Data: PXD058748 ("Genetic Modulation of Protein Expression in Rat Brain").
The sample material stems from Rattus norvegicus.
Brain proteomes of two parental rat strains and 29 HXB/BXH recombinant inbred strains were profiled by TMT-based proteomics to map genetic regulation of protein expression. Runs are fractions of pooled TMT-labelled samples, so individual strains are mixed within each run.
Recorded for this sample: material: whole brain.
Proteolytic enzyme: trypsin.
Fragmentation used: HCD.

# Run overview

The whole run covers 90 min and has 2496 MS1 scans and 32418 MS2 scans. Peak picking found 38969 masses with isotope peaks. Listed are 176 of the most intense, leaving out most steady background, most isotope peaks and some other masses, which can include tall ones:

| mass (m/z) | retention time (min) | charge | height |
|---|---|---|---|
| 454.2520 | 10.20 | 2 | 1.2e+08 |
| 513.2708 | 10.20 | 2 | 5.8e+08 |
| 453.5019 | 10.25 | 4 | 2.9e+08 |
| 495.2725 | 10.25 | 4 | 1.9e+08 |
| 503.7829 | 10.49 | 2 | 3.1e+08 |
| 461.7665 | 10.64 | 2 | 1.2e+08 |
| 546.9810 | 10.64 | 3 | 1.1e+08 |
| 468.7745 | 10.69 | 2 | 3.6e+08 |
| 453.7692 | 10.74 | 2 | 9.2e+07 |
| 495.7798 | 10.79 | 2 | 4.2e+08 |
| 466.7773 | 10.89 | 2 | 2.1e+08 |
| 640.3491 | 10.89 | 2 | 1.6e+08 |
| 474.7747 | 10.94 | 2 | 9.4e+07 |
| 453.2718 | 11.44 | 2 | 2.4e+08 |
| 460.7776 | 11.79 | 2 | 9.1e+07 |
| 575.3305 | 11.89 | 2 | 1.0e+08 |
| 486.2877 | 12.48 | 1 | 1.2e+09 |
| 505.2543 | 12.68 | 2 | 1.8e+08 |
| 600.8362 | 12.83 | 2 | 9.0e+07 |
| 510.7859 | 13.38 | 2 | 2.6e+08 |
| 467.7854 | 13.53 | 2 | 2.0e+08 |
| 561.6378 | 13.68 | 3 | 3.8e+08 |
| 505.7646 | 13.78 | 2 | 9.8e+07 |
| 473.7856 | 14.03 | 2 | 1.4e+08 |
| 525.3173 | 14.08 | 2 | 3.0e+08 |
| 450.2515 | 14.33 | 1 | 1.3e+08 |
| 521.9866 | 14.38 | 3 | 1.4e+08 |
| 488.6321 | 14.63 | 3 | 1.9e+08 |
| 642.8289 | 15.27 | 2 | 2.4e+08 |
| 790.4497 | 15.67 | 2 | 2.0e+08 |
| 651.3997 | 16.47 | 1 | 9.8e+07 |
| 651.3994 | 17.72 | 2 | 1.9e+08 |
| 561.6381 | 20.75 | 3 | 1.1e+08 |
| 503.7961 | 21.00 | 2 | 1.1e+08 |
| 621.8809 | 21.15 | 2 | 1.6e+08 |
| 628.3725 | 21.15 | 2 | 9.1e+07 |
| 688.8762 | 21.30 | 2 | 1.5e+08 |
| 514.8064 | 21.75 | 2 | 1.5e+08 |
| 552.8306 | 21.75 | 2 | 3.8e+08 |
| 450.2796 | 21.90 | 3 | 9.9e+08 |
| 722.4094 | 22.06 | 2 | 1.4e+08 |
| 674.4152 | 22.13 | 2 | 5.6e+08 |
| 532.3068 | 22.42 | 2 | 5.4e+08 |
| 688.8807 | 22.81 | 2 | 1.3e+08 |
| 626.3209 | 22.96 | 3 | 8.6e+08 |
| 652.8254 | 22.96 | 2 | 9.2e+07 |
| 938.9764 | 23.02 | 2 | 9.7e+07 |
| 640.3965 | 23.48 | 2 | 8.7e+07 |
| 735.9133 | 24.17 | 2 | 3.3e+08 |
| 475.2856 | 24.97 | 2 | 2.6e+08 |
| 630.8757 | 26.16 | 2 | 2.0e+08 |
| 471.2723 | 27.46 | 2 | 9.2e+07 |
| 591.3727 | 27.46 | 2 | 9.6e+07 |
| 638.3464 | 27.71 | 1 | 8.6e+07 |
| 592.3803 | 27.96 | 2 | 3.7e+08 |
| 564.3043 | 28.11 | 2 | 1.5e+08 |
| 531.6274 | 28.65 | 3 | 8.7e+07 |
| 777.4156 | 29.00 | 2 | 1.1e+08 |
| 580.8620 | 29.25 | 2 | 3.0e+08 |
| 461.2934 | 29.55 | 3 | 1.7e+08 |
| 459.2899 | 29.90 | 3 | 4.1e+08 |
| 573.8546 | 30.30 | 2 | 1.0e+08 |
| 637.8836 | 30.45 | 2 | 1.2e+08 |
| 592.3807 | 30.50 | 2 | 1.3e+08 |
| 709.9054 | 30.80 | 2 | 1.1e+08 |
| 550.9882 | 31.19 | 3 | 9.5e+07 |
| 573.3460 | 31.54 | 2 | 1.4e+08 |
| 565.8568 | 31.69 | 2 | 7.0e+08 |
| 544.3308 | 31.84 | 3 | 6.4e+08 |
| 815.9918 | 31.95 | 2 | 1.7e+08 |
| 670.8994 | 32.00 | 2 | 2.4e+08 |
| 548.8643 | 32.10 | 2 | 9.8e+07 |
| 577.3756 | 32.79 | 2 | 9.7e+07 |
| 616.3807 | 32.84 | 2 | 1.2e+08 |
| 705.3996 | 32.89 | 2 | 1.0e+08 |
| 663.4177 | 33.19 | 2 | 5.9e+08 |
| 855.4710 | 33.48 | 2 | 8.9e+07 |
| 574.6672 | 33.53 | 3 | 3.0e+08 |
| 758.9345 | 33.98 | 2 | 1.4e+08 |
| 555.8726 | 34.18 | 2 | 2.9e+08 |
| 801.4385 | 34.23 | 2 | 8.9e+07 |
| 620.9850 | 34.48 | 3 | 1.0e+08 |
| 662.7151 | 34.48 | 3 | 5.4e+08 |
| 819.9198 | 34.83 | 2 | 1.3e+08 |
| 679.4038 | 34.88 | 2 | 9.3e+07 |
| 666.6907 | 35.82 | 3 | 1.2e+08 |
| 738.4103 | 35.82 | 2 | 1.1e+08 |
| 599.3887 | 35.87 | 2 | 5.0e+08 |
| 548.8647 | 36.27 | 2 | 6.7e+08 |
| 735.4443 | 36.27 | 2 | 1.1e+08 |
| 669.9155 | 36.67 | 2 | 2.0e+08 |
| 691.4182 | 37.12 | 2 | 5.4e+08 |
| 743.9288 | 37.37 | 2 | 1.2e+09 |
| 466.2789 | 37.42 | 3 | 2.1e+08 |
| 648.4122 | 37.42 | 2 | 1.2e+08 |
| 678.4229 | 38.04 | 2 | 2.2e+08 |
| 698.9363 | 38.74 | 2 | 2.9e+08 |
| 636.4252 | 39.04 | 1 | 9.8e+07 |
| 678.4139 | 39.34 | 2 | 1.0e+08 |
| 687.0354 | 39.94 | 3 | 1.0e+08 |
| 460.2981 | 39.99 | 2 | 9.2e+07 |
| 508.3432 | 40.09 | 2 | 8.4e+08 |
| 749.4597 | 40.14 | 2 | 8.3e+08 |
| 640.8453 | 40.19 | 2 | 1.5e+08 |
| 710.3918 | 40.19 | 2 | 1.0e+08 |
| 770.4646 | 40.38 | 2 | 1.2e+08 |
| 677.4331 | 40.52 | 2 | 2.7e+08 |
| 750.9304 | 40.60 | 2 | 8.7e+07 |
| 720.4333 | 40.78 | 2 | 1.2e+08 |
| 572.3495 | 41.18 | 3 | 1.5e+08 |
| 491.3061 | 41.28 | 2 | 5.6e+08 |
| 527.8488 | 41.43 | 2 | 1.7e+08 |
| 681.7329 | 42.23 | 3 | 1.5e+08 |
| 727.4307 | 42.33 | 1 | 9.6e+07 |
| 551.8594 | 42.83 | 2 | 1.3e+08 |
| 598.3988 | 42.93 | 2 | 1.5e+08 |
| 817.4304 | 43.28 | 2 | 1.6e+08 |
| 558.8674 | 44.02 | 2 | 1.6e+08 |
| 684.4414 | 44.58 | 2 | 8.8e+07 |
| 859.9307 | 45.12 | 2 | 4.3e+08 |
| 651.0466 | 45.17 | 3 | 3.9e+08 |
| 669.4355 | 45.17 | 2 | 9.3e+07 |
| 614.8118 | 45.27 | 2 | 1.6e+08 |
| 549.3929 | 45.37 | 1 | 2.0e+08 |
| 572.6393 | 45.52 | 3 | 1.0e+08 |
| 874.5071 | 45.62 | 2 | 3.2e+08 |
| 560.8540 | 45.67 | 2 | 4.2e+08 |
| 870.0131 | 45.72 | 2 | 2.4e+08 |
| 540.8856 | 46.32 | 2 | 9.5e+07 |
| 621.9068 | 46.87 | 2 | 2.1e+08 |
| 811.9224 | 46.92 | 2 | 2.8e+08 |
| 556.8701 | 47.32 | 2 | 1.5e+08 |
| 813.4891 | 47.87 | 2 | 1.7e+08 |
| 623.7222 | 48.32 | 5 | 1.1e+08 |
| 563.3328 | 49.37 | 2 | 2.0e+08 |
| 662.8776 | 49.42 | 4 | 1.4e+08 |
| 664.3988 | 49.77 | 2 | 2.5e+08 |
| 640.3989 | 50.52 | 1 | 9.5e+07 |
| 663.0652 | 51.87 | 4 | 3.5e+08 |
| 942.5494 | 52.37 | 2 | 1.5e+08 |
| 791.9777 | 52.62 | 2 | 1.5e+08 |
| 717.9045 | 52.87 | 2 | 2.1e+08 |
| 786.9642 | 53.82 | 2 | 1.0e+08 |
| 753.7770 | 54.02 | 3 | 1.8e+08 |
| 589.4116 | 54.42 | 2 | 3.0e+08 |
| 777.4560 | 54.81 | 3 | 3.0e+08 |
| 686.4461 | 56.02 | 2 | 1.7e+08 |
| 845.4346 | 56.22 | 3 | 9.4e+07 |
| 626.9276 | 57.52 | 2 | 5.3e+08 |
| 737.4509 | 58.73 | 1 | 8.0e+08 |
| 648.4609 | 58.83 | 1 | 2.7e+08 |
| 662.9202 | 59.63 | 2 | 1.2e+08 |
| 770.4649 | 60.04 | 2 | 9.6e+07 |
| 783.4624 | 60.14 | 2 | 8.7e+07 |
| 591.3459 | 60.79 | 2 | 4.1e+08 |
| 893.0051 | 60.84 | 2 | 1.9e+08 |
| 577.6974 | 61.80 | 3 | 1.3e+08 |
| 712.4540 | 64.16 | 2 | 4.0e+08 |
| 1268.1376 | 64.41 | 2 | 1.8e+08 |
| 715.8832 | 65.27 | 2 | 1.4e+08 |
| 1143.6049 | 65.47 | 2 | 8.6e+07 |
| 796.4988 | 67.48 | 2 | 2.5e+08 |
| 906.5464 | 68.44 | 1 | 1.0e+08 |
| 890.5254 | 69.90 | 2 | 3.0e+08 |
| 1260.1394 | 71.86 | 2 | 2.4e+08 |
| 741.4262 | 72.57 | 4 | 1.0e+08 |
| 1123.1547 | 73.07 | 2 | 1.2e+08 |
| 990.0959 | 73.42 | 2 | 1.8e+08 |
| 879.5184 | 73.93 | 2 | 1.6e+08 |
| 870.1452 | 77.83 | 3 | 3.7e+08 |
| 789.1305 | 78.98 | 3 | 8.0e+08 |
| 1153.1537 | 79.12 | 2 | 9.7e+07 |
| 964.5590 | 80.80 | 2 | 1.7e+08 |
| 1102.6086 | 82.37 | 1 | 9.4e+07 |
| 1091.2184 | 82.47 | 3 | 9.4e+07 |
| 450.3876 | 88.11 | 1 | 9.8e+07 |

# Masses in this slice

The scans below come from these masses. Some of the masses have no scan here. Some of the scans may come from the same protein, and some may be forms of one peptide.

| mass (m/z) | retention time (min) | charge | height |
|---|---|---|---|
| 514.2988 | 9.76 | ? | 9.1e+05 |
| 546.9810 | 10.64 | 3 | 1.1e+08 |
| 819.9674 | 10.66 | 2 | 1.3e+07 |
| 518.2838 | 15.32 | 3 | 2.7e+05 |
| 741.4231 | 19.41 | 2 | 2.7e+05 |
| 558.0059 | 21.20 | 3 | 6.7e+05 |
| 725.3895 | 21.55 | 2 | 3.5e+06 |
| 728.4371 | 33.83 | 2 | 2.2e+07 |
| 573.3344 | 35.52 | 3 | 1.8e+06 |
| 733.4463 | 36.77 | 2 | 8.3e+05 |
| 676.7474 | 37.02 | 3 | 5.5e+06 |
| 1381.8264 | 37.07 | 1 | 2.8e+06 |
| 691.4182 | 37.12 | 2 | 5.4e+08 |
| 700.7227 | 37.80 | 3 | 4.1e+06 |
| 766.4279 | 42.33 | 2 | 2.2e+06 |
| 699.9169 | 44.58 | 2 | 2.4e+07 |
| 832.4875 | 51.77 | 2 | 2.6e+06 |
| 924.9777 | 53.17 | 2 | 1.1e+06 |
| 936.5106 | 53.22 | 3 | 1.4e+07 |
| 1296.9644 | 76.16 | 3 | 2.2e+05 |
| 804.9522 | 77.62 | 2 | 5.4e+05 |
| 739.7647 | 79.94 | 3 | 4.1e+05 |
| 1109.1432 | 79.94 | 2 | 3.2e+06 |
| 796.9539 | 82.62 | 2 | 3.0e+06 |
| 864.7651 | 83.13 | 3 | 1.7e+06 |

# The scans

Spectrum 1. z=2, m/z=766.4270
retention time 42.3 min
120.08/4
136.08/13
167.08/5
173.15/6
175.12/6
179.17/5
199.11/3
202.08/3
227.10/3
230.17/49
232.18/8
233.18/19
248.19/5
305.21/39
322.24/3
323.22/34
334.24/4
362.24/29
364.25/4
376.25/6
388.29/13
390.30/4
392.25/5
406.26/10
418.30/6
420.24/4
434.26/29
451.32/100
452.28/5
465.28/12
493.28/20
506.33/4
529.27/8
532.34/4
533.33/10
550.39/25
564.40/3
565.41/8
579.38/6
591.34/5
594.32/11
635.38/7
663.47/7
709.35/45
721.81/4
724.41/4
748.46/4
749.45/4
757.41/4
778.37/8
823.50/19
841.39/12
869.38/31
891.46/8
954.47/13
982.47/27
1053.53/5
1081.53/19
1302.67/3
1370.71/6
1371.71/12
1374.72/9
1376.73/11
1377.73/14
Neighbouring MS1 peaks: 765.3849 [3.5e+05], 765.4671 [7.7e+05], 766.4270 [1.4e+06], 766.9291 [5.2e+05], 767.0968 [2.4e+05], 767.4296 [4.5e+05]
Explained peaks: {"tag ion": 305.21, "a1": 334.24, "b1": 362.24, "y1": 451.32, "a2": 465.28, "b2": 493.28, "y2": 550.39, "b3": 594.32, "y3": 663.47, "b4": 709.35, "y4": 823.50, "a5": 841.39, "b5": 869.38, "a6": 954.47, "b6": 982.47, "a7": 1053.53, "b7": 1081.53}
Peptide candidates:
1) (tmtpro)-GMTDC(cam)LVK(tmtpro), 99%
From: Mitochondrial glutamate carrier 2 (Slc25a18, Q505J6)

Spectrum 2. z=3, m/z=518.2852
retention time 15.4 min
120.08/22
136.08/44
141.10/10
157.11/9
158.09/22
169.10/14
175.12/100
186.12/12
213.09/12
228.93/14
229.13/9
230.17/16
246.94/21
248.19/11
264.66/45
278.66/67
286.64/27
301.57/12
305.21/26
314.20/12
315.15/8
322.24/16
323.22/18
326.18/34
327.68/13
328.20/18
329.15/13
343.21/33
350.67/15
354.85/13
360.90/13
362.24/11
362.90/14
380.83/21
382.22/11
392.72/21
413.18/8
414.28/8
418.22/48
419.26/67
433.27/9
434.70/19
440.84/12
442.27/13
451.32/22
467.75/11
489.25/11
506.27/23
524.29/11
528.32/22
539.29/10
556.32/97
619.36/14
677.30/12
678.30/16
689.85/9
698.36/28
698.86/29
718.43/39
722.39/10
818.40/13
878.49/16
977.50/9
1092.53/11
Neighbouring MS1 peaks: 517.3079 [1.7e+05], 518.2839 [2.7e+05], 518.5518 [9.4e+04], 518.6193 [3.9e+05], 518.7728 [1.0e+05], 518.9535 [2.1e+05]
Explained peaks: {"immonium Y": 136.08, "y1-H2O": 157.11, "y1-NH3": 158.09, "y1": 175.12, "y2-NH3": 229.13, "tag ion": 305.21, "y3-NH3": 326.18, "y3": 343.21, "b5^2": 418.22, "b6^2": 467.75, "y4-NH3": 489.25, "y4": 506.27, "b7^2": 524.29, "y5": 619.36, "y6": 718.43, "b5-NH3": 818.40, "y9": 977.50, "y10": 1092.53}
Peptide candidates:
1) (tmtpro)-RDGSDVIYPAR, 99%
From: DnaJ (Hsp40) homolog, subfamily B, member 1 (Predicted), isoform CRA_a (Dnajb1_predicted, A6IYD8)

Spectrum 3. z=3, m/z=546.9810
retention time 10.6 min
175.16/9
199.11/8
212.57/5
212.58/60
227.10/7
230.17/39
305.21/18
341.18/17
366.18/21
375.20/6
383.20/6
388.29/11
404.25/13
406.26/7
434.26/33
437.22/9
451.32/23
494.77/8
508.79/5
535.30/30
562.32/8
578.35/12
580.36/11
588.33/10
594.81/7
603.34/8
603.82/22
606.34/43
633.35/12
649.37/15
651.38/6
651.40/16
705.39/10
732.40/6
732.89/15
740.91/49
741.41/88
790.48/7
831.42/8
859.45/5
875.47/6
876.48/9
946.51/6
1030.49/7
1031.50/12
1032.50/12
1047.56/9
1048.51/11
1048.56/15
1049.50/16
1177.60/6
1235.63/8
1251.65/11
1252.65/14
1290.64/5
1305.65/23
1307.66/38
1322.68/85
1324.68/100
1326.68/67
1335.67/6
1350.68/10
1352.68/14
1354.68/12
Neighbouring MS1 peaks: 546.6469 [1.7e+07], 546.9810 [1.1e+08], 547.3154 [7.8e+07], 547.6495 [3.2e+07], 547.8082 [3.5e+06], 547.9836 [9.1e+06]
Explained peaks: {"tag ion": 305.21, "y4^2": 404.25, "a1": 406.26, "b1": 434.26, "y1": 451.32, "b6^2": 494.77, "y6-NH3^2": 508.79, "b2": 535.30, "a3": 578.35, "y2": 580.36, "b3-H2O": 588.33, "b8^2": 594.81, "y8^2": 603.34, "b3": 606.34, "y3": 651.40, "y4-NH3": 790.48}
Peptide candidates:
1) (tmtpro)-ETAPERAEK(tmtpro), 99%
From: Microtubule-associated protein 2 (Map2, P15146)

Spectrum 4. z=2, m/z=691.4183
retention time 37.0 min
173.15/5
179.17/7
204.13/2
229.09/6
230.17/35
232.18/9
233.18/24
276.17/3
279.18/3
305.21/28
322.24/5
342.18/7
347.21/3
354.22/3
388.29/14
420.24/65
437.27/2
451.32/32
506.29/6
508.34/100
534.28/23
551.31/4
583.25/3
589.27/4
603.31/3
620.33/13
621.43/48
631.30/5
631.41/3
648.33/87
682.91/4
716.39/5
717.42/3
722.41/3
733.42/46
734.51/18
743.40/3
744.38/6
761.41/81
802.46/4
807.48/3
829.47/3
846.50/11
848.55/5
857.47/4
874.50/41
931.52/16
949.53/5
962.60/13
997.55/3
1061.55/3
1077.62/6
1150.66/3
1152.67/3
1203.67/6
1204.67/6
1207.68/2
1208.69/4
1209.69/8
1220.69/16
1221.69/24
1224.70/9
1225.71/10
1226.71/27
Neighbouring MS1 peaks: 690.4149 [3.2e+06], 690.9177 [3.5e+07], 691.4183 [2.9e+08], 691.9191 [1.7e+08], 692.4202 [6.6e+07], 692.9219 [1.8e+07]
Explained peaks: {"int. NN": 229.09, "tag ion": 305.21, "int. NNL": 342.18, "b1": 420.24, "y1": 451.32, "a2": 506.29, "y2": 508.34, "b2": 534.28, "a3": 620.33, "y3": 621.43, "b3-NH3": 631.30, "b3": 648.33, "parent-NH3^2": 682.91, "a4": 733.42, "y4": 734.51, "b4-H2O": 743.40, "b4-NH3": 744.38, "b4": 761.41, "a5": 846.50, "y5": 848.55, "b5-NH3": 857.47, "b5": 874.50, "b6": 931.52, "y6": 962.60}
Peptide candidates:
1) (tmtpro)-DNNLLGK(tmtpro), 99%
From: Heat shock cognate 71 kDa protein (Hspa8, P63018) (or a close relative)

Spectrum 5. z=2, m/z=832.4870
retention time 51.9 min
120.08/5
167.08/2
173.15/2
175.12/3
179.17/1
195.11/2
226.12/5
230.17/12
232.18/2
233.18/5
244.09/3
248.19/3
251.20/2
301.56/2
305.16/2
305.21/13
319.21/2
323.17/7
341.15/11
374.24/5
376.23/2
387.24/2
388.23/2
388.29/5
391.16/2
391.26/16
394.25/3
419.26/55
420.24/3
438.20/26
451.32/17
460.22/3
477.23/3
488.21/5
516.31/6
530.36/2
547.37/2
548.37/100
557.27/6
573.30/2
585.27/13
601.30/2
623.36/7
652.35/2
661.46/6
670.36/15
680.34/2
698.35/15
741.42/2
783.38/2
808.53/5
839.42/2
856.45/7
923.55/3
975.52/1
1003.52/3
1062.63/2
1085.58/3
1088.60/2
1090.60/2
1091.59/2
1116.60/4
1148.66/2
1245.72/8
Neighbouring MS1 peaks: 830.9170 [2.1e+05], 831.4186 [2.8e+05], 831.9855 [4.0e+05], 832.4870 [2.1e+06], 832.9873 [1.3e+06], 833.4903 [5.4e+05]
Explained peaks: {"immonium F": 120.08, "int. PP": 195.11, "int. PQ": 226.12, "int. QD": 244.09, "tag ion": 305.21, "int. PPQ": 323.17, "int. PQD": 341.15, "int. QDF": 391.16, "a1": 391.26, "b1": 419.26, "int. PPQD": 438.20, "y1": 451.32, "int. PQDF": 488.21, "b2": 516.31, "y2-H2O": 530.36, "y2": 548.37, "int. PPQDF": 585.27, "int. PQDFL": 601.30, "y8^2": 623.36, "y3": 661.46, "int. PPQDFL": 698.35, "b4": 741.42, "y4": 808.53, "b5-NH3": 839.42, "b5": 856.45, "y5": 923.55, "a6": 975.52, "b6": 1003.52, "a7": 1088.60, "b7": 1116.60, "y7": 1148.66, "y8": 1245.72}
Peptide candidates:
1) (tmtpro)-NPPQDFLPK(tmtpro), 99%
From: MICOS complex subunit (Apool, A6IV95)

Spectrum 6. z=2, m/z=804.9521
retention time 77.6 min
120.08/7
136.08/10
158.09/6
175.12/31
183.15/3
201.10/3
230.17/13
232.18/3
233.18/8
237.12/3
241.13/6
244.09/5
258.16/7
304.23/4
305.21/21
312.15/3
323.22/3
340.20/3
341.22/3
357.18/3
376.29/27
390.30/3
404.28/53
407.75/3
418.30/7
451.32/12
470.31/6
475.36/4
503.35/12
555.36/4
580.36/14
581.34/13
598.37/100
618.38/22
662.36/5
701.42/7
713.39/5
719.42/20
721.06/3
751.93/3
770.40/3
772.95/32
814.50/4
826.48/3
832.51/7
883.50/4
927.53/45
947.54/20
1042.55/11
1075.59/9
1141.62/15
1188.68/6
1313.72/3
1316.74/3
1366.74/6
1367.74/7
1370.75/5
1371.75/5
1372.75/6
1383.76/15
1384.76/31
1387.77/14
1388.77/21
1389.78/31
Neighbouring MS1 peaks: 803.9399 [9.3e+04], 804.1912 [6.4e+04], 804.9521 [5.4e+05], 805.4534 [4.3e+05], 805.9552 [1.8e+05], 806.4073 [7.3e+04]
Explained peaks: {"y1-NH3": 158.09, "y1": 175.12, "y2-CH4SO": 258.16, "tag ion": 305.21, "int. QLV": 341.22, "int. IDQ": 357.18, "a1": 376.29, "b1": 404.28, "y4-CH4SO": 470.31, "a2": 475.36, "b2": 503.35, "y5-CH4SO": 598.37, "b3": 618.38, "y5": 662.36, "b4-H2O": 701.42, "y6-CH4SO": 713.39, "b4": 719.42, "parent-CH4SO^2": 772.95, "b5-H2O": 814.50, "y7-CH4SO": 826.48, "b5": 832.51, "y8-CH4SO": 927.53, "b6": 947.54, "y9-CH4SO": 1042.55, "b7": 1075.59, "y10-CH4SO": 1141.62, "b8": 1188.68}
Peptide candidates:
1) (tmtpro)-VVDTIDQLVM(ox)R, 99%
From: Splicing factor, arginine/serine-rich 14 (Predicted) (Sugp2, A6KA71)

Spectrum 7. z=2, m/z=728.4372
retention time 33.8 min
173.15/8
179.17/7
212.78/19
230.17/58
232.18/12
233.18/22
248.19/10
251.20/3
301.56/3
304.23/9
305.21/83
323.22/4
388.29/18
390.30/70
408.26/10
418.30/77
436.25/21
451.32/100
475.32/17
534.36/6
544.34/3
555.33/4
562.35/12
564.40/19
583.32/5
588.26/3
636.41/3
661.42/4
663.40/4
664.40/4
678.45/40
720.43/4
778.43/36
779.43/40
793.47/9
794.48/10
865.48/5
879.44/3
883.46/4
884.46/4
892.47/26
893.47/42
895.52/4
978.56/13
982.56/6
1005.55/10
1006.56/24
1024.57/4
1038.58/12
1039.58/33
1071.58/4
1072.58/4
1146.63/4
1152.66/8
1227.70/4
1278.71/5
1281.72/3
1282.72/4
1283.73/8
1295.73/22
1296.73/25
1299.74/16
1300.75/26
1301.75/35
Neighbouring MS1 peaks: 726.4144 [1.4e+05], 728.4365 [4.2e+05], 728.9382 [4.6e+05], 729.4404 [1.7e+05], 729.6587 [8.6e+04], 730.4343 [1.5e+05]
Explained peaks: {"tag ion": 305.21, "a1": 390.30, "b1": 418.30, "y1": 451.32, "b2": 475.32, "a3": 534.36, "b3-H2O": 544.34, "b3": 562.35, "y2": 564.40, "y3-NH3": 661.42, "b4": 663.40, "y3": 678.45, "b5": 778.43, "y4": 793.47, "b6": 892.47, "b7": 1005.55, "y7": 1038.58}
Peptide candidates:
1) (tmtpro)-IGSTDNIK(tmtpro), 99%
From: Microtubule-associated protein 2 (Map2, P15146)

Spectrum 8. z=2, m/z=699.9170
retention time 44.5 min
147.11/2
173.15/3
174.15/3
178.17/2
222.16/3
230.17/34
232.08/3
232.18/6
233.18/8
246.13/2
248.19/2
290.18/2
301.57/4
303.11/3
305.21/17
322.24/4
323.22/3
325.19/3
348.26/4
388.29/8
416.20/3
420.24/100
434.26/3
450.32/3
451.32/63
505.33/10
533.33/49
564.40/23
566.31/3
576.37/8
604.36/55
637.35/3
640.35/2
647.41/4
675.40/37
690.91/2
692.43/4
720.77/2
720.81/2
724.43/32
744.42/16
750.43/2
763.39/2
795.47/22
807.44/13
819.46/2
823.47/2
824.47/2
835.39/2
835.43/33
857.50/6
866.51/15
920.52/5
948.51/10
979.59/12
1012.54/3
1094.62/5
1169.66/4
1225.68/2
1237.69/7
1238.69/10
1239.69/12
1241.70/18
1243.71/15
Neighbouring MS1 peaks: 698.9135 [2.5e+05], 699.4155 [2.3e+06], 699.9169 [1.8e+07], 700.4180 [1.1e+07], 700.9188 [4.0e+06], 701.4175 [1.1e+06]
Explained peaks: {"int. AC(cam)": 232.08, "int. AAC(cam)": 303.11, "tag ion": 305.21, "int. LAAC(cam)": 416.20, "b1": 420.24, "y1": 451.32, "a2": 505.33, "b2": 533.33, "y2": 564.40, "a3": 576.37, "b3": 604.36, "a4": 647.41, "b4": 675.40, "parent-H2O^2": 690.91, "y3": 724.43, "y4": 795.47, "a5": 807.44, "b5": 835.43, "y5": 866.51, "a6": 920.52, "b6": 948.51, "y6": 979.59}
Peptide candidates:
1) (tmtpro)-DLAAC(cam)IK(tmtpro), 99%
From: Isocitrate dehydrogenase [NADP] cytoplasmic (Idh1, P41562)

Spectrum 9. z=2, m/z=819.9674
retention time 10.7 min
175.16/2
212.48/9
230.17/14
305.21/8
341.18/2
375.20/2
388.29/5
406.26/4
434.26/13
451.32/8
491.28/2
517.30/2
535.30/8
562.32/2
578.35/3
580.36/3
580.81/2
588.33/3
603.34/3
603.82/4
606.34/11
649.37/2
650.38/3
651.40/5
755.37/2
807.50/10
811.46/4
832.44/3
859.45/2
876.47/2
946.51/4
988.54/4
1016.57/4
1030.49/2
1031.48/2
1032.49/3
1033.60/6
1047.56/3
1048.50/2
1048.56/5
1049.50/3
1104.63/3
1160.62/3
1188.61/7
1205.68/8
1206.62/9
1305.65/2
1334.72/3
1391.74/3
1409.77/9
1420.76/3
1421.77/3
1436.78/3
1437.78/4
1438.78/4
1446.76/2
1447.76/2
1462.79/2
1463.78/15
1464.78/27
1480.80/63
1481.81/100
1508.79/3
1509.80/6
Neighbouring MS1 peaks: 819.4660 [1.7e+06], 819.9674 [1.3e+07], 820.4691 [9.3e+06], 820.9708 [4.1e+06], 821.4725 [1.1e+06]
Same neutral mass as scan 3, at another charge and at about the same time. Recurring here: scan 3's b1, b2, b3, y1, y2, y3 and y8^2.
Explained peaks: {"tag ion": 305.21, "a1": 406.26, "b1": 434.26, "y1": 451.32, "y6^2": 517.30, "b2": 535.30, "a3": 578.35, "y2": 580.36, "b3-H2O": 588.33, "y8^2": 603.34, "b3": 606.34, "y3": 651.40, "y4": 807.50, "parent-NH3^2": 811.46, "b5": 832.44, "b6": 988.54, "y6-NH3": 1016.57, "y6": 1033.60, "y7": 1104.63, "a8": 1160.62, "b8": 1188.61, "y8": 1205.68}
Peptide candidates:
1) (tmtpro)-ETAPERAEK(tmtpro), 99%
From: Microtubule-associated protein 2 (Map2, P15146)

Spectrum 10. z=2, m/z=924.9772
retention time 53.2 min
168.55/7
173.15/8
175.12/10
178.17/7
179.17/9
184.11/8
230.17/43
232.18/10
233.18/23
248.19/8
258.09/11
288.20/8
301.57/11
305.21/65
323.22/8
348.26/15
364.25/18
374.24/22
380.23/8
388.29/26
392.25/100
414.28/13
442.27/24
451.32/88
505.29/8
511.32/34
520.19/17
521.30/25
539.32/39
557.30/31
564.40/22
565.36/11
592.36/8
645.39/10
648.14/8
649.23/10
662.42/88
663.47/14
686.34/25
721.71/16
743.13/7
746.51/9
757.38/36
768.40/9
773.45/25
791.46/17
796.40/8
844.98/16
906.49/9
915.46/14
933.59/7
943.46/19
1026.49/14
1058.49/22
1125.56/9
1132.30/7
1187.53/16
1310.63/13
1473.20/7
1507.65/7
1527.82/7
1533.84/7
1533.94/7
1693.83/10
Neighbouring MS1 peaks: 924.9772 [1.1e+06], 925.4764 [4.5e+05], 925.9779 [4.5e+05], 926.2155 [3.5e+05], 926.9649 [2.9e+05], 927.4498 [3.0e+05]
Explained peaks: {"int. PC(cam)": 258.09, "tag ion": 305.21, "a1": 364.25, "b1": 392.25, "y1": 451.32, "a2": 511.32, "int. PC(cam)FD": 520.19, "b2-H2O": 521.30, "b2": 539.32, "y2": 565.36, "y3-NH3": 645.39, "int. PC(cam)FDE": 649.23, "y3": 662.42, "a4": 768.40, "y4-H2O": 773.45, "y4": 791.46, "b4": 796.40, "y5": 906.49, "b5": 943.46, "b6": 1058.49, "b7": 1187.53, "y8": 1310.63}
Peptide candidates:
1) (tmtpro)-SFPC(cam)FDEPNK(tmtpro), 99%
From: Glutamyl aminopeptidase (rCG_28988, A6HVN6)

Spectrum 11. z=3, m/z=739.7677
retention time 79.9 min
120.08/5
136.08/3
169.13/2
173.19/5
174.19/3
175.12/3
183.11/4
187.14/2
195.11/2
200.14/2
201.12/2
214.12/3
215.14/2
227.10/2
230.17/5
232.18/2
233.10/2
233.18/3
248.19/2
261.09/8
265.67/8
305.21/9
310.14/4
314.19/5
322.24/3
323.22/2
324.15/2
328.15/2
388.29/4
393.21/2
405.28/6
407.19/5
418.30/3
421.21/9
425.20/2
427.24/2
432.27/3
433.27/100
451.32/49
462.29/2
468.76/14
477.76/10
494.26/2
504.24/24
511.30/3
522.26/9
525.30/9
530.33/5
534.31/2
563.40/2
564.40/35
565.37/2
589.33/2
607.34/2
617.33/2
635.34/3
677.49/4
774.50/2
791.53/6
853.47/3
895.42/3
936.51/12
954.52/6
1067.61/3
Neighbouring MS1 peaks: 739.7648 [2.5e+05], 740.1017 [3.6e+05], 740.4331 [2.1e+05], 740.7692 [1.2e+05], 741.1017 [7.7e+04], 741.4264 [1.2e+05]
Explained peaks: {"int. TI-CO": 187.14, "int. PP": 195.11, "int. VN": 214.12, "int. TI": 215.14, "int. PE": 227.10, "int. ME-CO": 233.10, "int. ME": 261.09, "tag ion": 305.21, "int. PET-H2O": 310.14, "int. PPE": 324.15, "int. PET": 328.15, "a1": 405.28, "int. PPPE": 421.21, "int. PPET": 425.20, "b1": 433.27, "y1": 451.32, "int. PPPET": 522.26, "b2": 530.33, "y2": 564.40, "int. PPPETI": 635.34, "y3": 677.49, "y4-NH3": 774.50, "y4": 791.53, "b5": 853.47, "b6-H2O": 936.51, "b6": 954.52, "b7": 1067.61}
Peptide candidates:
1) (tmtpro)-QPPPETIMEVNLLK(tmtpro), 99%
From: Disks large homolog 3 (Dlg3, Q62936)

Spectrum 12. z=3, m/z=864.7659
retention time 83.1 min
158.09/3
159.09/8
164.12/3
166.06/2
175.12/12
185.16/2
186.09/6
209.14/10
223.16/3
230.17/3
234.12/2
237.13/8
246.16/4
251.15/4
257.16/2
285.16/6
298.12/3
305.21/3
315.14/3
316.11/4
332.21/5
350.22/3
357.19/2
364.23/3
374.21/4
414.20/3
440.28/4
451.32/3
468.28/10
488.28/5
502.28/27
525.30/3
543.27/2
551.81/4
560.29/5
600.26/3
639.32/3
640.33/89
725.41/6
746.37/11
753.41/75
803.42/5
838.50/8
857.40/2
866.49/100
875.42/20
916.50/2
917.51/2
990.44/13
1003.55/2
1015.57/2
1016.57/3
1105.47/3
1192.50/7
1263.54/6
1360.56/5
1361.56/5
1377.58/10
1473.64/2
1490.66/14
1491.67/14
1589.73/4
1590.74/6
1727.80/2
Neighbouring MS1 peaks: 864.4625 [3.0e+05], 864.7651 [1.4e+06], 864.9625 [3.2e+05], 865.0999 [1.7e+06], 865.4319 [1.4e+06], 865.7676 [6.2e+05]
Explained peaks: {"y1-NH3": 158.09, "immonium W": 159.09, "y1": 175.12, "int. NA": 186.09, "int. HV-CO": 209.14, "int. LH-CO": 223.16, "int. HV": 237.13, "y2": 246.16, "int. LH": 251.15, "tag ion": 305.21, "int. WQ": 315.14, "int. LHV": 350.22, "y3-NH3": 357.19, "int. ILH": 364.23, "y3": 374.21, "a1": 440.28, "b1": 468.28, "b6^2": 502.28, "b2": 525.30, "y4-NH3": 543.27, "b7^2": 551.81, "y4": 560.29, "b3": 640.33, "a4": 725.41, "y5": 746.37, "b4": 753.41, "a5": 838.50, "y6-H2O": 857.40, "b5": 866.49, "y6": 875.42, "y7": 990.44, "b6": 1003.55, "y8": 1105.47, "y9": 1192.50, "y10": 1263.54, "y11-NH3": 1360.56, "y11-NH3 isotope": 1361.56, "y11": 1377.58, "y12-NH3": 1473.64, "y12": 1490.66, "y12 isotope": 1491.67, "y13": 1589.73, "y13 isotope": 1590.74}
Peptide candidates:
1) (tmtpro)-YGDILHVINASDDEWWQAR, 99%
From: Disks large homolog 3 (Dlg3, Q62936) (or a close relative)

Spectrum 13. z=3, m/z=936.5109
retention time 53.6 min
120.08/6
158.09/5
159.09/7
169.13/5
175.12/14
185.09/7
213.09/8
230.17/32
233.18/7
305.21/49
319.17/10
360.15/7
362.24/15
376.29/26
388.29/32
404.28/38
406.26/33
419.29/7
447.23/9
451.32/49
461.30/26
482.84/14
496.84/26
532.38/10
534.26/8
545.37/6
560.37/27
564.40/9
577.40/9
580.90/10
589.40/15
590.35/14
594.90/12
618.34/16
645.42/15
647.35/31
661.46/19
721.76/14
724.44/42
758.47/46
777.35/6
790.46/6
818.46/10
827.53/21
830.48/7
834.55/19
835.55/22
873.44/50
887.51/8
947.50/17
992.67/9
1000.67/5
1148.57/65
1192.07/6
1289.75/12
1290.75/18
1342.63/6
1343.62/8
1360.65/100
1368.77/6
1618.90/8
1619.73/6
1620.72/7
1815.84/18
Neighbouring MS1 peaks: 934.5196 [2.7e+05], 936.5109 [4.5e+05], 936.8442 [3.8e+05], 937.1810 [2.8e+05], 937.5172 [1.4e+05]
Explained peaks: {"immonium F": 120.08, "y1-NH3": 158.09, "y1": 175.12, "int. DP-CO": 185.09, "int. DP": 213.09, "tag ion": 305.21, "y3": 319.17, "int. PDF": 360.15, "a1": 376.29, "b1": 404.28, "y5": 447.23, "b2": 461.30, "b4^2": 496.84, "a3": 532.38, "y6": 534.26, "b5^2": 545.37, "b3": 560.37, "int. GVK(tmtpro)": 589.40, "b6^2": 594.90, "y7": 647.35, "b9^2": 724.44, "b11^2": 830.48, "y9": 873.44, "b4": 992.67, "y11": 1148.57, "y13-H2O": 1342.63, "y13-NH3": 1343.62, "y13": 1360.65, "y16": 1619.73, "y16 isotope": 1620.72, "y18": 1815.84}
Peptide candidates:
1) (tmtpro)-VGVK(tmtpro)PVGSDPDFQPELSGAGSR, 99%
From: Thioredoxin-like protein 1 (Txnl1, Q920J4)

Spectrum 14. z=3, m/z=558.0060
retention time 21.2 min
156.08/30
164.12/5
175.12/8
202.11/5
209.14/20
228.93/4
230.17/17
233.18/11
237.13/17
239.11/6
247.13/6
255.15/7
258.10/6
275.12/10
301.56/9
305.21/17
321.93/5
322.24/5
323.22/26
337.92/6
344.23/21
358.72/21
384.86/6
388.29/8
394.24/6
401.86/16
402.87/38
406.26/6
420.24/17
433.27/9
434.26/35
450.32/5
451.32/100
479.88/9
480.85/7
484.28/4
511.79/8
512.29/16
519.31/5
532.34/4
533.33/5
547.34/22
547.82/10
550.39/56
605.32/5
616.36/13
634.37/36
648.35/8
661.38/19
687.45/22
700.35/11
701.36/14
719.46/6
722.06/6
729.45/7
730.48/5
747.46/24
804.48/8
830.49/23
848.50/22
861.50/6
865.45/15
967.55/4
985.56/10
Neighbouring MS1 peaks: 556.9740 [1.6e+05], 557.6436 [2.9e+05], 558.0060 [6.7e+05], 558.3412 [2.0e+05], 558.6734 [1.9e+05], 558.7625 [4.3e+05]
Explained peaks: {"int. HV-CO": 209.14, "int. HV": 237.13, "int. TH": 239.11, "int. HH-CO": 247.13, "int. HH": 275.12, "tag ion": 305.21, "y3^2": 344.23, "a1": 406.26, "b1": 434.26, "y1": 451.32, "b6-H2O^2": 484.28, "b2": 547.34, "y2": 550.39, "b3-H2O": 616.36, "b3": 634.37, "y3": 687.45, "a4": 719.46, "b4-H2O": 729.45, "b4": 747.46, "b5-H2O": 830.49, "b5": 848.50, "b6-H2O": 967.55, "b6": 985.56}
Peptide candidates:
1) (tmtpro)-EISITHHVK(tmtpro), 99%
From: Ribosomal protein S6 kinase alpha-1 (Rps6ka1, Q63531)

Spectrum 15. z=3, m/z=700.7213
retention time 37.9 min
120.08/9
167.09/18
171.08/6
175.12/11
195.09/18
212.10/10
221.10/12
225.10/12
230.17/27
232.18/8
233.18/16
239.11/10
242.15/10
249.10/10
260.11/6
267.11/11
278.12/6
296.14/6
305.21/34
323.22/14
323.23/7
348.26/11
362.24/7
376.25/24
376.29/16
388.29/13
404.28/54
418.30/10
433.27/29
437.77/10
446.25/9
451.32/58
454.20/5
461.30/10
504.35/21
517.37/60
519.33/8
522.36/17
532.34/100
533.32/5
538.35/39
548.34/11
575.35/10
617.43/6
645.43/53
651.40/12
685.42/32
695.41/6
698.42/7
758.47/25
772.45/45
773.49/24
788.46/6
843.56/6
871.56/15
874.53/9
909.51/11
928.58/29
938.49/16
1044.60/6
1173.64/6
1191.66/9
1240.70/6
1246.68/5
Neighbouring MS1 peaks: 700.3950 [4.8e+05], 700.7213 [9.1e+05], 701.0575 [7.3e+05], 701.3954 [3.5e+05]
Explained peaks: {"immonium F": 120.08, "int. HS": 225.10, "int. EH-CO": 239.11, "int. IQ": 242.15, "int. EH-H2O": 249.10, "int. EH": 267.11, "tag ion": 305.21, "a1": 348.26, "b1": 376.25, "b2": 433.27, "y5-H2O^2": 446.25, "y1": 451.32, "a3": 504.35, "b3": 532.34, "y2": 538.35, "a4": 617.43, "b4": 645.43, "y3": 685.42, "y4": 772.45, "b5": 773.49, "b6": 874.53, "y5": 909.51, "b8-H2O": 1044.60, "b9-H2O": 1173.64, "b9": 1191.66}
Peptide candidates:
1) (tmtpro)-AGVIQTSTEHSFSK(tmtpro), 99%
From: a variant or close relative of Microtubule-associated protein 2 (Map2, P15146)

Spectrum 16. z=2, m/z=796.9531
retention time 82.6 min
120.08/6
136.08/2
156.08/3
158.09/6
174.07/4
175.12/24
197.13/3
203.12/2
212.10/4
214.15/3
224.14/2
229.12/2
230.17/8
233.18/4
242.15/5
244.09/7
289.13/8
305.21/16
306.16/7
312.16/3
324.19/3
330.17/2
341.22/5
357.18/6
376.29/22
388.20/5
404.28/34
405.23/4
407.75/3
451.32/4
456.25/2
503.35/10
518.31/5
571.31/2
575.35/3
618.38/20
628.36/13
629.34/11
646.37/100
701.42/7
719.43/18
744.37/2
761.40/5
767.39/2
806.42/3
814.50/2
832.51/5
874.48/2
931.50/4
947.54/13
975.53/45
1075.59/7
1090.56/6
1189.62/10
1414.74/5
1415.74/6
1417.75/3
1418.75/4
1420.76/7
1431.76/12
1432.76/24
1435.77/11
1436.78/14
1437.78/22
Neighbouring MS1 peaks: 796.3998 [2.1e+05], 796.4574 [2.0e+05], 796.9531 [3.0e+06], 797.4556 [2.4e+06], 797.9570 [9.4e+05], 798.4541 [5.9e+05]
Compared with scan 6, the neutral mass is about 16.00 Da lighter. Recurring here: that scan's b1, b2, b3, b4, b5, b6, b7 and y1. Shifted by that mass: that scan's y5 to 646.37.
Explained peaks: {"y1-NH3": 158.09, "y1": 175.12, "int. QL-CO": 214.15, "int. ID": 229.12, "int. QL": 242.15, "int. DQ": 244.09, "y2-NH3": 289.13, "tag ion": 305.21, "y2": 306.16, "int. DTI-H2O": 312.16, "int. DTI": 330.17, "int. QLV": 341.22, "int. IDQ": 357.18, "a1": 376.29, "y3-NH3": 388.20, "b1": 404.28, "y3": 405.23, "int. DQLV": 456.25, "b2": 503.35, "y4": 518.31, "b3": 618.38, "y5-NH3": 629.34, "y5": 646.37, "b4-H2O": 701.42, "b4": 719.43, "y6-NH3": 744.37, "y6": 761.40, "b5-H2O": 814.50, "b5": 832.51, "y7": 874.48, "b6": 947.54, "y8": 975.53, "b7": 1075.59, "y9": 1090.56, "y10": 1189.62}
Peptide candidates:
1) (tmtpro)-VVDTIDQLVMR, 99%
From: Splicing factor, arginine/serine-rich 14 (Predicted) (Sugp2, A6KA71)

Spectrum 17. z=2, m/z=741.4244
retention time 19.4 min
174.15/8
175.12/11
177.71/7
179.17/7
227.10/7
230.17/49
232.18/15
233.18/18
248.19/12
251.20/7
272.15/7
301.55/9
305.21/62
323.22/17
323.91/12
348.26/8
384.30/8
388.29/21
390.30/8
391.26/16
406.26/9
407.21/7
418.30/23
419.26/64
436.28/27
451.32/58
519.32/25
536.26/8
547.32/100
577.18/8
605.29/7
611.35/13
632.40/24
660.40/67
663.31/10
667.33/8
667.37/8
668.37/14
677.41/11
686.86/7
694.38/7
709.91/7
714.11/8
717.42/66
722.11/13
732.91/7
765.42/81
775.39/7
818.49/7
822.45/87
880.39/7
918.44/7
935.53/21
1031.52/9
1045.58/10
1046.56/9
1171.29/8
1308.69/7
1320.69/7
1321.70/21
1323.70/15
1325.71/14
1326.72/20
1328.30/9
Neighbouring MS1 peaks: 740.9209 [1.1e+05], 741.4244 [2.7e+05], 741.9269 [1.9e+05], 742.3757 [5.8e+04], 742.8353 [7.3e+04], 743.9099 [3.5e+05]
Explained peaks: {"tag ion": 305.21, "a1": 391.26, "b1": 419.26, "y1": 451.32, "a2": 519.32, "b2": 547.32, "y2": 611.35, "a3": 632.40, "b3": 660.40, "y3": 668.37, "b4": 717.42, "parent-NH3^2": 732.91, "y4": 765.42, "y5": 822.45, "y6": 935.53, "b7": 1031.52, "y7-NH3": 1046.56}
Peptide candidates:
1) (tmtpro)-NQLGPGC(cam)K(tmtpro), 99%
From: Pleckstrin homology-like domain, family B, member 1 (Phldb1, A0ABK0LXJ5)

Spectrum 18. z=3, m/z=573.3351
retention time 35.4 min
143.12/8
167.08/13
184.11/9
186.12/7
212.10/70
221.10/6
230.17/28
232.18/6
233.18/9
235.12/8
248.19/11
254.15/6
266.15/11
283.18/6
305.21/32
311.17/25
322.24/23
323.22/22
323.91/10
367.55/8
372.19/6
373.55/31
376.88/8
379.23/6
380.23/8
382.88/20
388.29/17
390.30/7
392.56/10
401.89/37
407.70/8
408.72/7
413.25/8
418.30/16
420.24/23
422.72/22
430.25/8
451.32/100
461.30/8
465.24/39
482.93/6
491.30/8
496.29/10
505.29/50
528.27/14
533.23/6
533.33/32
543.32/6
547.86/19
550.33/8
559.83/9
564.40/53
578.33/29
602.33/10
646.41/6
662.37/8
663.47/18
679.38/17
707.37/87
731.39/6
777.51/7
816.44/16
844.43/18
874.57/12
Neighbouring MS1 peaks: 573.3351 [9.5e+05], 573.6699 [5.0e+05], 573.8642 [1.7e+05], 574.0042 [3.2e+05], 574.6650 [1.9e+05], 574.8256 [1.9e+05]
Explained peaks: {"tag ion": 305.21, "int. PNV": 311.17, "b4^2": 422.72, "y1": 451.32, "b1": 465.24, "b6^2": 528.27, "a2": 550.33, "y2": 564.40, "b2": 578.33, "y3": 663.47, "a3": 679.38, "b3": 707.37, "y4": 777.51, "a4": 816.44, "b4": 844.43, "y5": 874.57}
Peptide candidates:
1) (tmtpro)-C(cam)LEHPNVLK(tmtpro), 99%
From: LIM domain kinase 1 (Limk1, P53669)

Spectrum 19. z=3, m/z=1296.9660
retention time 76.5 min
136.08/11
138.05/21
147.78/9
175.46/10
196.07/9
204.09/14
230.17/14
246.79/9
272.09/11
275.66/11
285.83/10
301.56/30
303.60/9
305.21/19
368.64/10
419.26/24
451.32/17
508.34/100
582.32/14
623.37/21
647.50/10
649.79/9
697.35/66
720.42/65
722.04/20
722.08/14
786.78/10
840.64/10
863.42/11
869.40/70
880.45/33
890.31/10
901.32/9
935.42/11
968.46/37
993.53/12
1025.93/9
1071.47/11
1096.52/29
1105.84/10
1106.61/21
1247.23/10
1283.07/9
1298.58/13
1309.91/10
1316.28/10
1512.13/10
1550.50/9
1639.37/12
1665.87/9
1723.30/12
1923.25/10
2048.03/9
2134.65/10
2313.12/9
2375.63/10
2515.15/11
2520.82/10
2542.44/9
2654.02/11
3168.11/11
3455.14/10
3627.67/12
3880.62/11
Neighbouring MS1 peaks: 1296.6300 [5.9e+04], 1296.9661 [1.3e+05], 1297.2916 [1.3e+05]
Explained peaks: {"immonium Y": 136.08, "tag ion": 305.21, "b1": 419.26, "y1": 451.32, "y2": 508.34, "b2": 582.32, "y3": 623.37, "b3": 697.35, "y4": 720.42, "y5-NH3": 863.42, "b5": 869.40, "y5": 880.45, "b6": 968.46, "y6": 993.53, "b7": 1096.52, "y7": 1106.61, "b9": 1298.58}
Peptide candidates:
1) (tmtpro)-NYDGDVQSDSVAQGYGSLGMM(ox)TSVLIC(cam)PDGK(tmtpro), 45%
2) (tmtpro)-NYDGDVQSDSVAQGYGSLGM(ox)MTSVLIC(cam)PDGK(tmtpro), 45%
From: Isocitrate dehydrogenase [NADP] cytoplasmic (Idh1, P41562)

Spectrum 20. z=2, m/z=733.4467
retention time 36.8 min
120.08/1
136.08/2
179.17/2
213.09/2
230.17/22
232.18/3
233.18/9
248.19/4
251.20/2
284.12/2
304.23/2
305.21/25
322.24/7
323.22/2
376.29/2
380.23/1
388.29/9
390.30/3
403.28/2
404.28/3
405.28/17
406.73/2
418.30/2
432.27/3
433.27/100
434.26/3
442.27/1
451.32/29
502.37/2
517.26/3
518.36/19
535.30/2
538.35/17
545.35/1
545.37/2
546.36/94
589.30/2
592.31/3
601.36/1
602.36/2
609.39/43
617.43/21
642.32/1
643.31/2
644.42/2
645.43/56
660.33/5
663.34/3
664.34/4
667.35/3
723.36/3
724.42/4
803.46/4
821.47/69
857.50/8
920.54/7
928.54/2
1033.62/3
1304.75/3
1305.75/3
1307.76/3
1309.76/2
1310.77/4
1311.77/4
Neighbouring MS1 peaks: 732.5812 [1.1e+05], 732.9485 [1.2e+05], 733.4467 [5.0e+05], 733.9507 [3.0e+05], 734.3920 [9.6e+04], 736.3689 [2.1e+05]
Explained peaks: {"int. PD": 213.09, "int. PDA": 284.12, "tag ion": 305.21, "a1": 405.28, "b1": 433.27, "y1": 451.32, "a2": 518.36, "y2": 538.35, "b2": 546.36, "y3": 609.39, "a3": 617.43, "b3": 645.43, "y4": 724.42, "y5-H2O": 803.46, "y5": 821.47, "b5": 857.50, "y6": 920.54, "b6": 928.54, "y7": 1033.62}
Peptide candidates:
1) (tmtpro)-QLVPDASK(tmtpro), 99%
From: PDZ and LIM domain protein 7 (Pdlim7, Q9Z1Z9)

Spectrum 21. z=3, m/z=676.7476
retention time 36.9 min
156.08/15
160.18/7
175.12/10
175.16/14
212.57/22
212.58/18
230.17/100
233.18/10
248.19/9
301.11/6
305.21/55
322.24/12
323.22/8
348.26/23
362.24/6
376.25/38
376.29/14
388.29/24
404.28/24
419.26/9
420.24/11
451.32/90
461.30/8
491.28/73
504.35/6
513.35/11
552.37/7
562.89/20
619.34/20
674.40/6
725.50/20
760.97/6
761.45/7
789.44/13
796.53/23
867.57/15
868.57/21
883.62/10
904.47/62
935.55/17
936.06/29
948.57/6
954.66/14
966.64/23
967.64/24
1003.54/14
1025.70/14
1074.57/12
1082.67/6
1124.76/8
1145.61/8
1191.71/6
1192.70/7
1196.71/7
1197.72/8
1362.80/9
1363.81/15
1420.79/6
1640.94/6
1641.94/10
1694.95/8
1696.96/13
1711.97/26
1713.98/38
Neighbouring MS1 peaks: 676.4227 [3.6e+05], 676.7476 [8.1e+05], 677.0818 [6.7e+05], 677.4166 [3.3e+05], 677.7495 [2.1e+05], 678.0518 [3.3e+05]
Explained peaks: {"int. DQG": 301.11, "tag ion": 305.21, "a1": 348.26, "b1": 376.25, "y1": 451.32, "b2": 491.28, "y4^2": 513.35, "y5^2": 562.89, "b3": 619.34, "y9-NH3^2": 760.97, "a5": 761.45, "b5": 789.44, "y2": 883.62, "b6": 904.47, "y3": 954.66, "b7": 1003.54, "y4": 1025.70, "b8": 1074.57, "y5": 1124.76, "b9": 1145.61}
Peptide candidates:
1) (tmtpro)-ADQGLDVAAK(tmtpro)K(tmtpro), 99%
From: Microtubule-associated protein 2 (Map2, P15146)

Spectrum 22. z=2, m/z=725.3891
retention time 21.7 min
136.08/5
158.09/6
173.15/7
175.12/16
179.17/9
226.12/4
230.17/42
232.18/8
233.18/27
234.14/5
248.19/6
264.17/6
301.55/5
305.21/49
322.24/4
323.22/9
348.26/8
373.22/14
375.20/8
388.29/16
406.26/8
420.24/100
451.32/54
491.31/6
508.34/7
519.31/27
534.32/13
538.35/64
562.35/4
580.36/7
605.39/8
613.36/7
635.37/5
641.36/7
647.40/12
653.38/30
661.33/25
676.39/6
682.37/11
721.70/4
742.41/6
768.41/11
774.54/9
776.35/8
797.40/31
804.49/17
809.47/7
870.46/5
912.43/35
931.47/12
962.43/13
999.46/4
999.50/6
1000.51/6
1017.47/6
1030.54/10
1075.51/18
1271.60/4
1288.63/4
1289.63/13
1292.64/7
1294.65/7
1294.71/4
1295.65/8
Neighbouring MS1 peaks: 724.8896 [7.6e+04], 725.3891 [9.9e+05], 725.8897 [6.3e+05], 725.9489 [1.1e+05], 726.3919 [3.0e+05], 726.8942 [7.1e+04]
Explained peaks: {"immonium Y": 136.08, "tag ion": 305.21, "b1": 420.24, "y1": 451.32, "a2": 491.31, "b2": 519.31, "y2": 538.35, "y3-H2O": 635.37, "y3": 653.38, "b3": 682.37, "y4": 768.41, "b4": 797.40, "b5": 912.43, "y5": 931.47, "b6": 999.46, "y6": 1030.54}
Peptide candidates:
1) (tmtpro)-DVYDDSK(tmtpro), 99%
From: Ribosomal protein S6 kinase alpha-1 (Rps6ka1, Q63531)

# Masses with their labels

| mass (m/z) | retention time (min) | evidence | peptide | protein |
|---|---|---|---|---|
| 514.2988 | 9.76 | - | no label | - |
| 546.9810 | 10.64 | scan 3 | (tmtpro)-ETAPERAEK(tmtpro) | Map2 |
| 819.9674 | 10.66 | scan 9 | (tmtpro)-ETAPERAEK(tmtpro) | Map2 |
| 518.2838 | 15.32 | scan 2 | (tmtpro)-RDGSDVIYPAR | DnaJ (Hsp40) homolog, subfamily B, member 1 (Predicted), isoform CRA_a (A6IYD8) |
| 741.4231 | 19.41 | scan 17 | (tmtpro)-NQLGPGC(cam)K(tmtpro) | Phldb1 |
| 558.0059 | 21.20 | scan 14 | (tmtpro)-EISITHHVK(tmtpro) | Rps6ka1 |
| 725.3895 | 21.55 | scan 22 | (tmtpro)-DVYDDSK(tmtpro) | Rps6ka1 |
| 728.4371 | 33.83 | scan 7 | (tmtpro)-IGSTDNIK(tmtpro) | Map2 |
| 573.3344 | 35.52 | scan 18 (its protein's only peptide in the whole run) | (tmtpro)-C(cam)LEHPNVLK(tmtpro) | Limk1 (rests on one peptide) |
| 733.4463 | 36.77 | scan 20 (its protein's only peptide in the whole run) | (tmtpro)-QLVPDASK(tmtpro) | Pdlim7 (rests on one peptide) |
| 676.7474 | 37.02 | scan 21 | (tmtpro)-ADQGLDVAAK(tmtpro)K(tmtpro) | Map2 |
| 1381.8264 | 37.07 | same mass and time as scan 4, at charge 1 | (tmtpro)-DNNLLGK(tmtpro) | Hspa8 (or a close relative) |
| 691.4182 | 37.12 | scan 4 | (tmtpro)-DNNLLGK(tmtpro) | Hspa8 (or a close relative) |
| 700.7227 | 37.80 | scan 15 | (tmtpro)-AGVIQTSTEHSFSK(tmtpro) | a variant or close relative of Map2 |
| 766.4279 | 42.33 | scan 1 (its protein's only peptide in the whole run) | (tmtpro)-GMTDC(cam)LVK(tmtpro) | Slc25a18 (rests on one peptide) |
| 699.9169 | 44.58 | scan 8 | (tmtpro)-DLAAC(cam)IK(tmtpro) | Idh1 |
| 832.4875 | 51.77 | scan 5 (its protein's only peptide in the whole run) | (tmtpro)-NPPQDFLPK(tmtpro) | Apool (rests on one peptide) |
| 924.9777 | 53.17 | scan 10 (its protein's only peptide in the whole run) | (tmtpro)-SFPC(cam)FDEPNK(tmtpro) | Glutamyl aminopeptidase (A6HVN6) (rests on one peptide) |
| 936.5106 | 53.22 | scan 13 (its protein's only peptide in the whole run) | (tmtpro)-VGVK(tmtpro)PVGSDPDFQPELSGAGSR | Txnl1 (rests on one peptide) |
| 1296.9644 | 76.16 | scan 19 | (tmtpro)-NYDGDVQSDSVAQGYGSLGMM(ox)TSVLIC(cam)PDGK(tmtpro) (site uncertain) | Idh1 |
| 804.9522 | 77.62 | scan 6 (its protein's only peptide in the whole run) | (tmtpro)-VVDTIDQLVM(ox)R | Sugp2 (rests on one peptide) |
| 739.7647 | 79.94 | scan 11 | (tmtpro)-QPPPETIMEVNLLK(tmtpro) | Dlg3 |
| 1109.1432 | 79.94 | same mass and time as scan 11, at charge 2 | (tmtpro)-QPPPETIMEVNLLK(tmtpro) | Dlg3 |
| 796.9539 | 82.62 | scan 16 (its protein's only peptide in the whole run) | (tmtpro)-VVDTIDQLVMR | Sugp2 (rests on one peptide) |
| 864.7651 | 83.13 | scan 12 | (tmtpro)-YGDILHVINASDDEWWQAR | Dlg3 (or a close relative) |

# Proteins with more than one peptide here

- Scans 3, 7, 9, 15 and 21: 4 peptides of Microtubule-associated protein 2 (Map2, P15146) or of its close relatives.
- Scans 8 and 19: 2 peptides of Isocitrate dehydrogenase [NADP] cytoplasmic (Idh1, P41562). These scans cover residues 271-301 and 375-381 of its 414 residues.
- Scans 11 and 12: 2 peptides of Disks large homolog 3 (Dlg3, Q62936). These scans cover residues 236-249 and 547-565 of its 849 residues. 1 of the peptides could also come from a close relative.
- Scans 14 and 22: 2 peptides of Ribosomal protein S6 kinase alpha-1 (Rps6ka1, Q63531). These scans cover residues 43-51 and 477-483 of its 735 residues.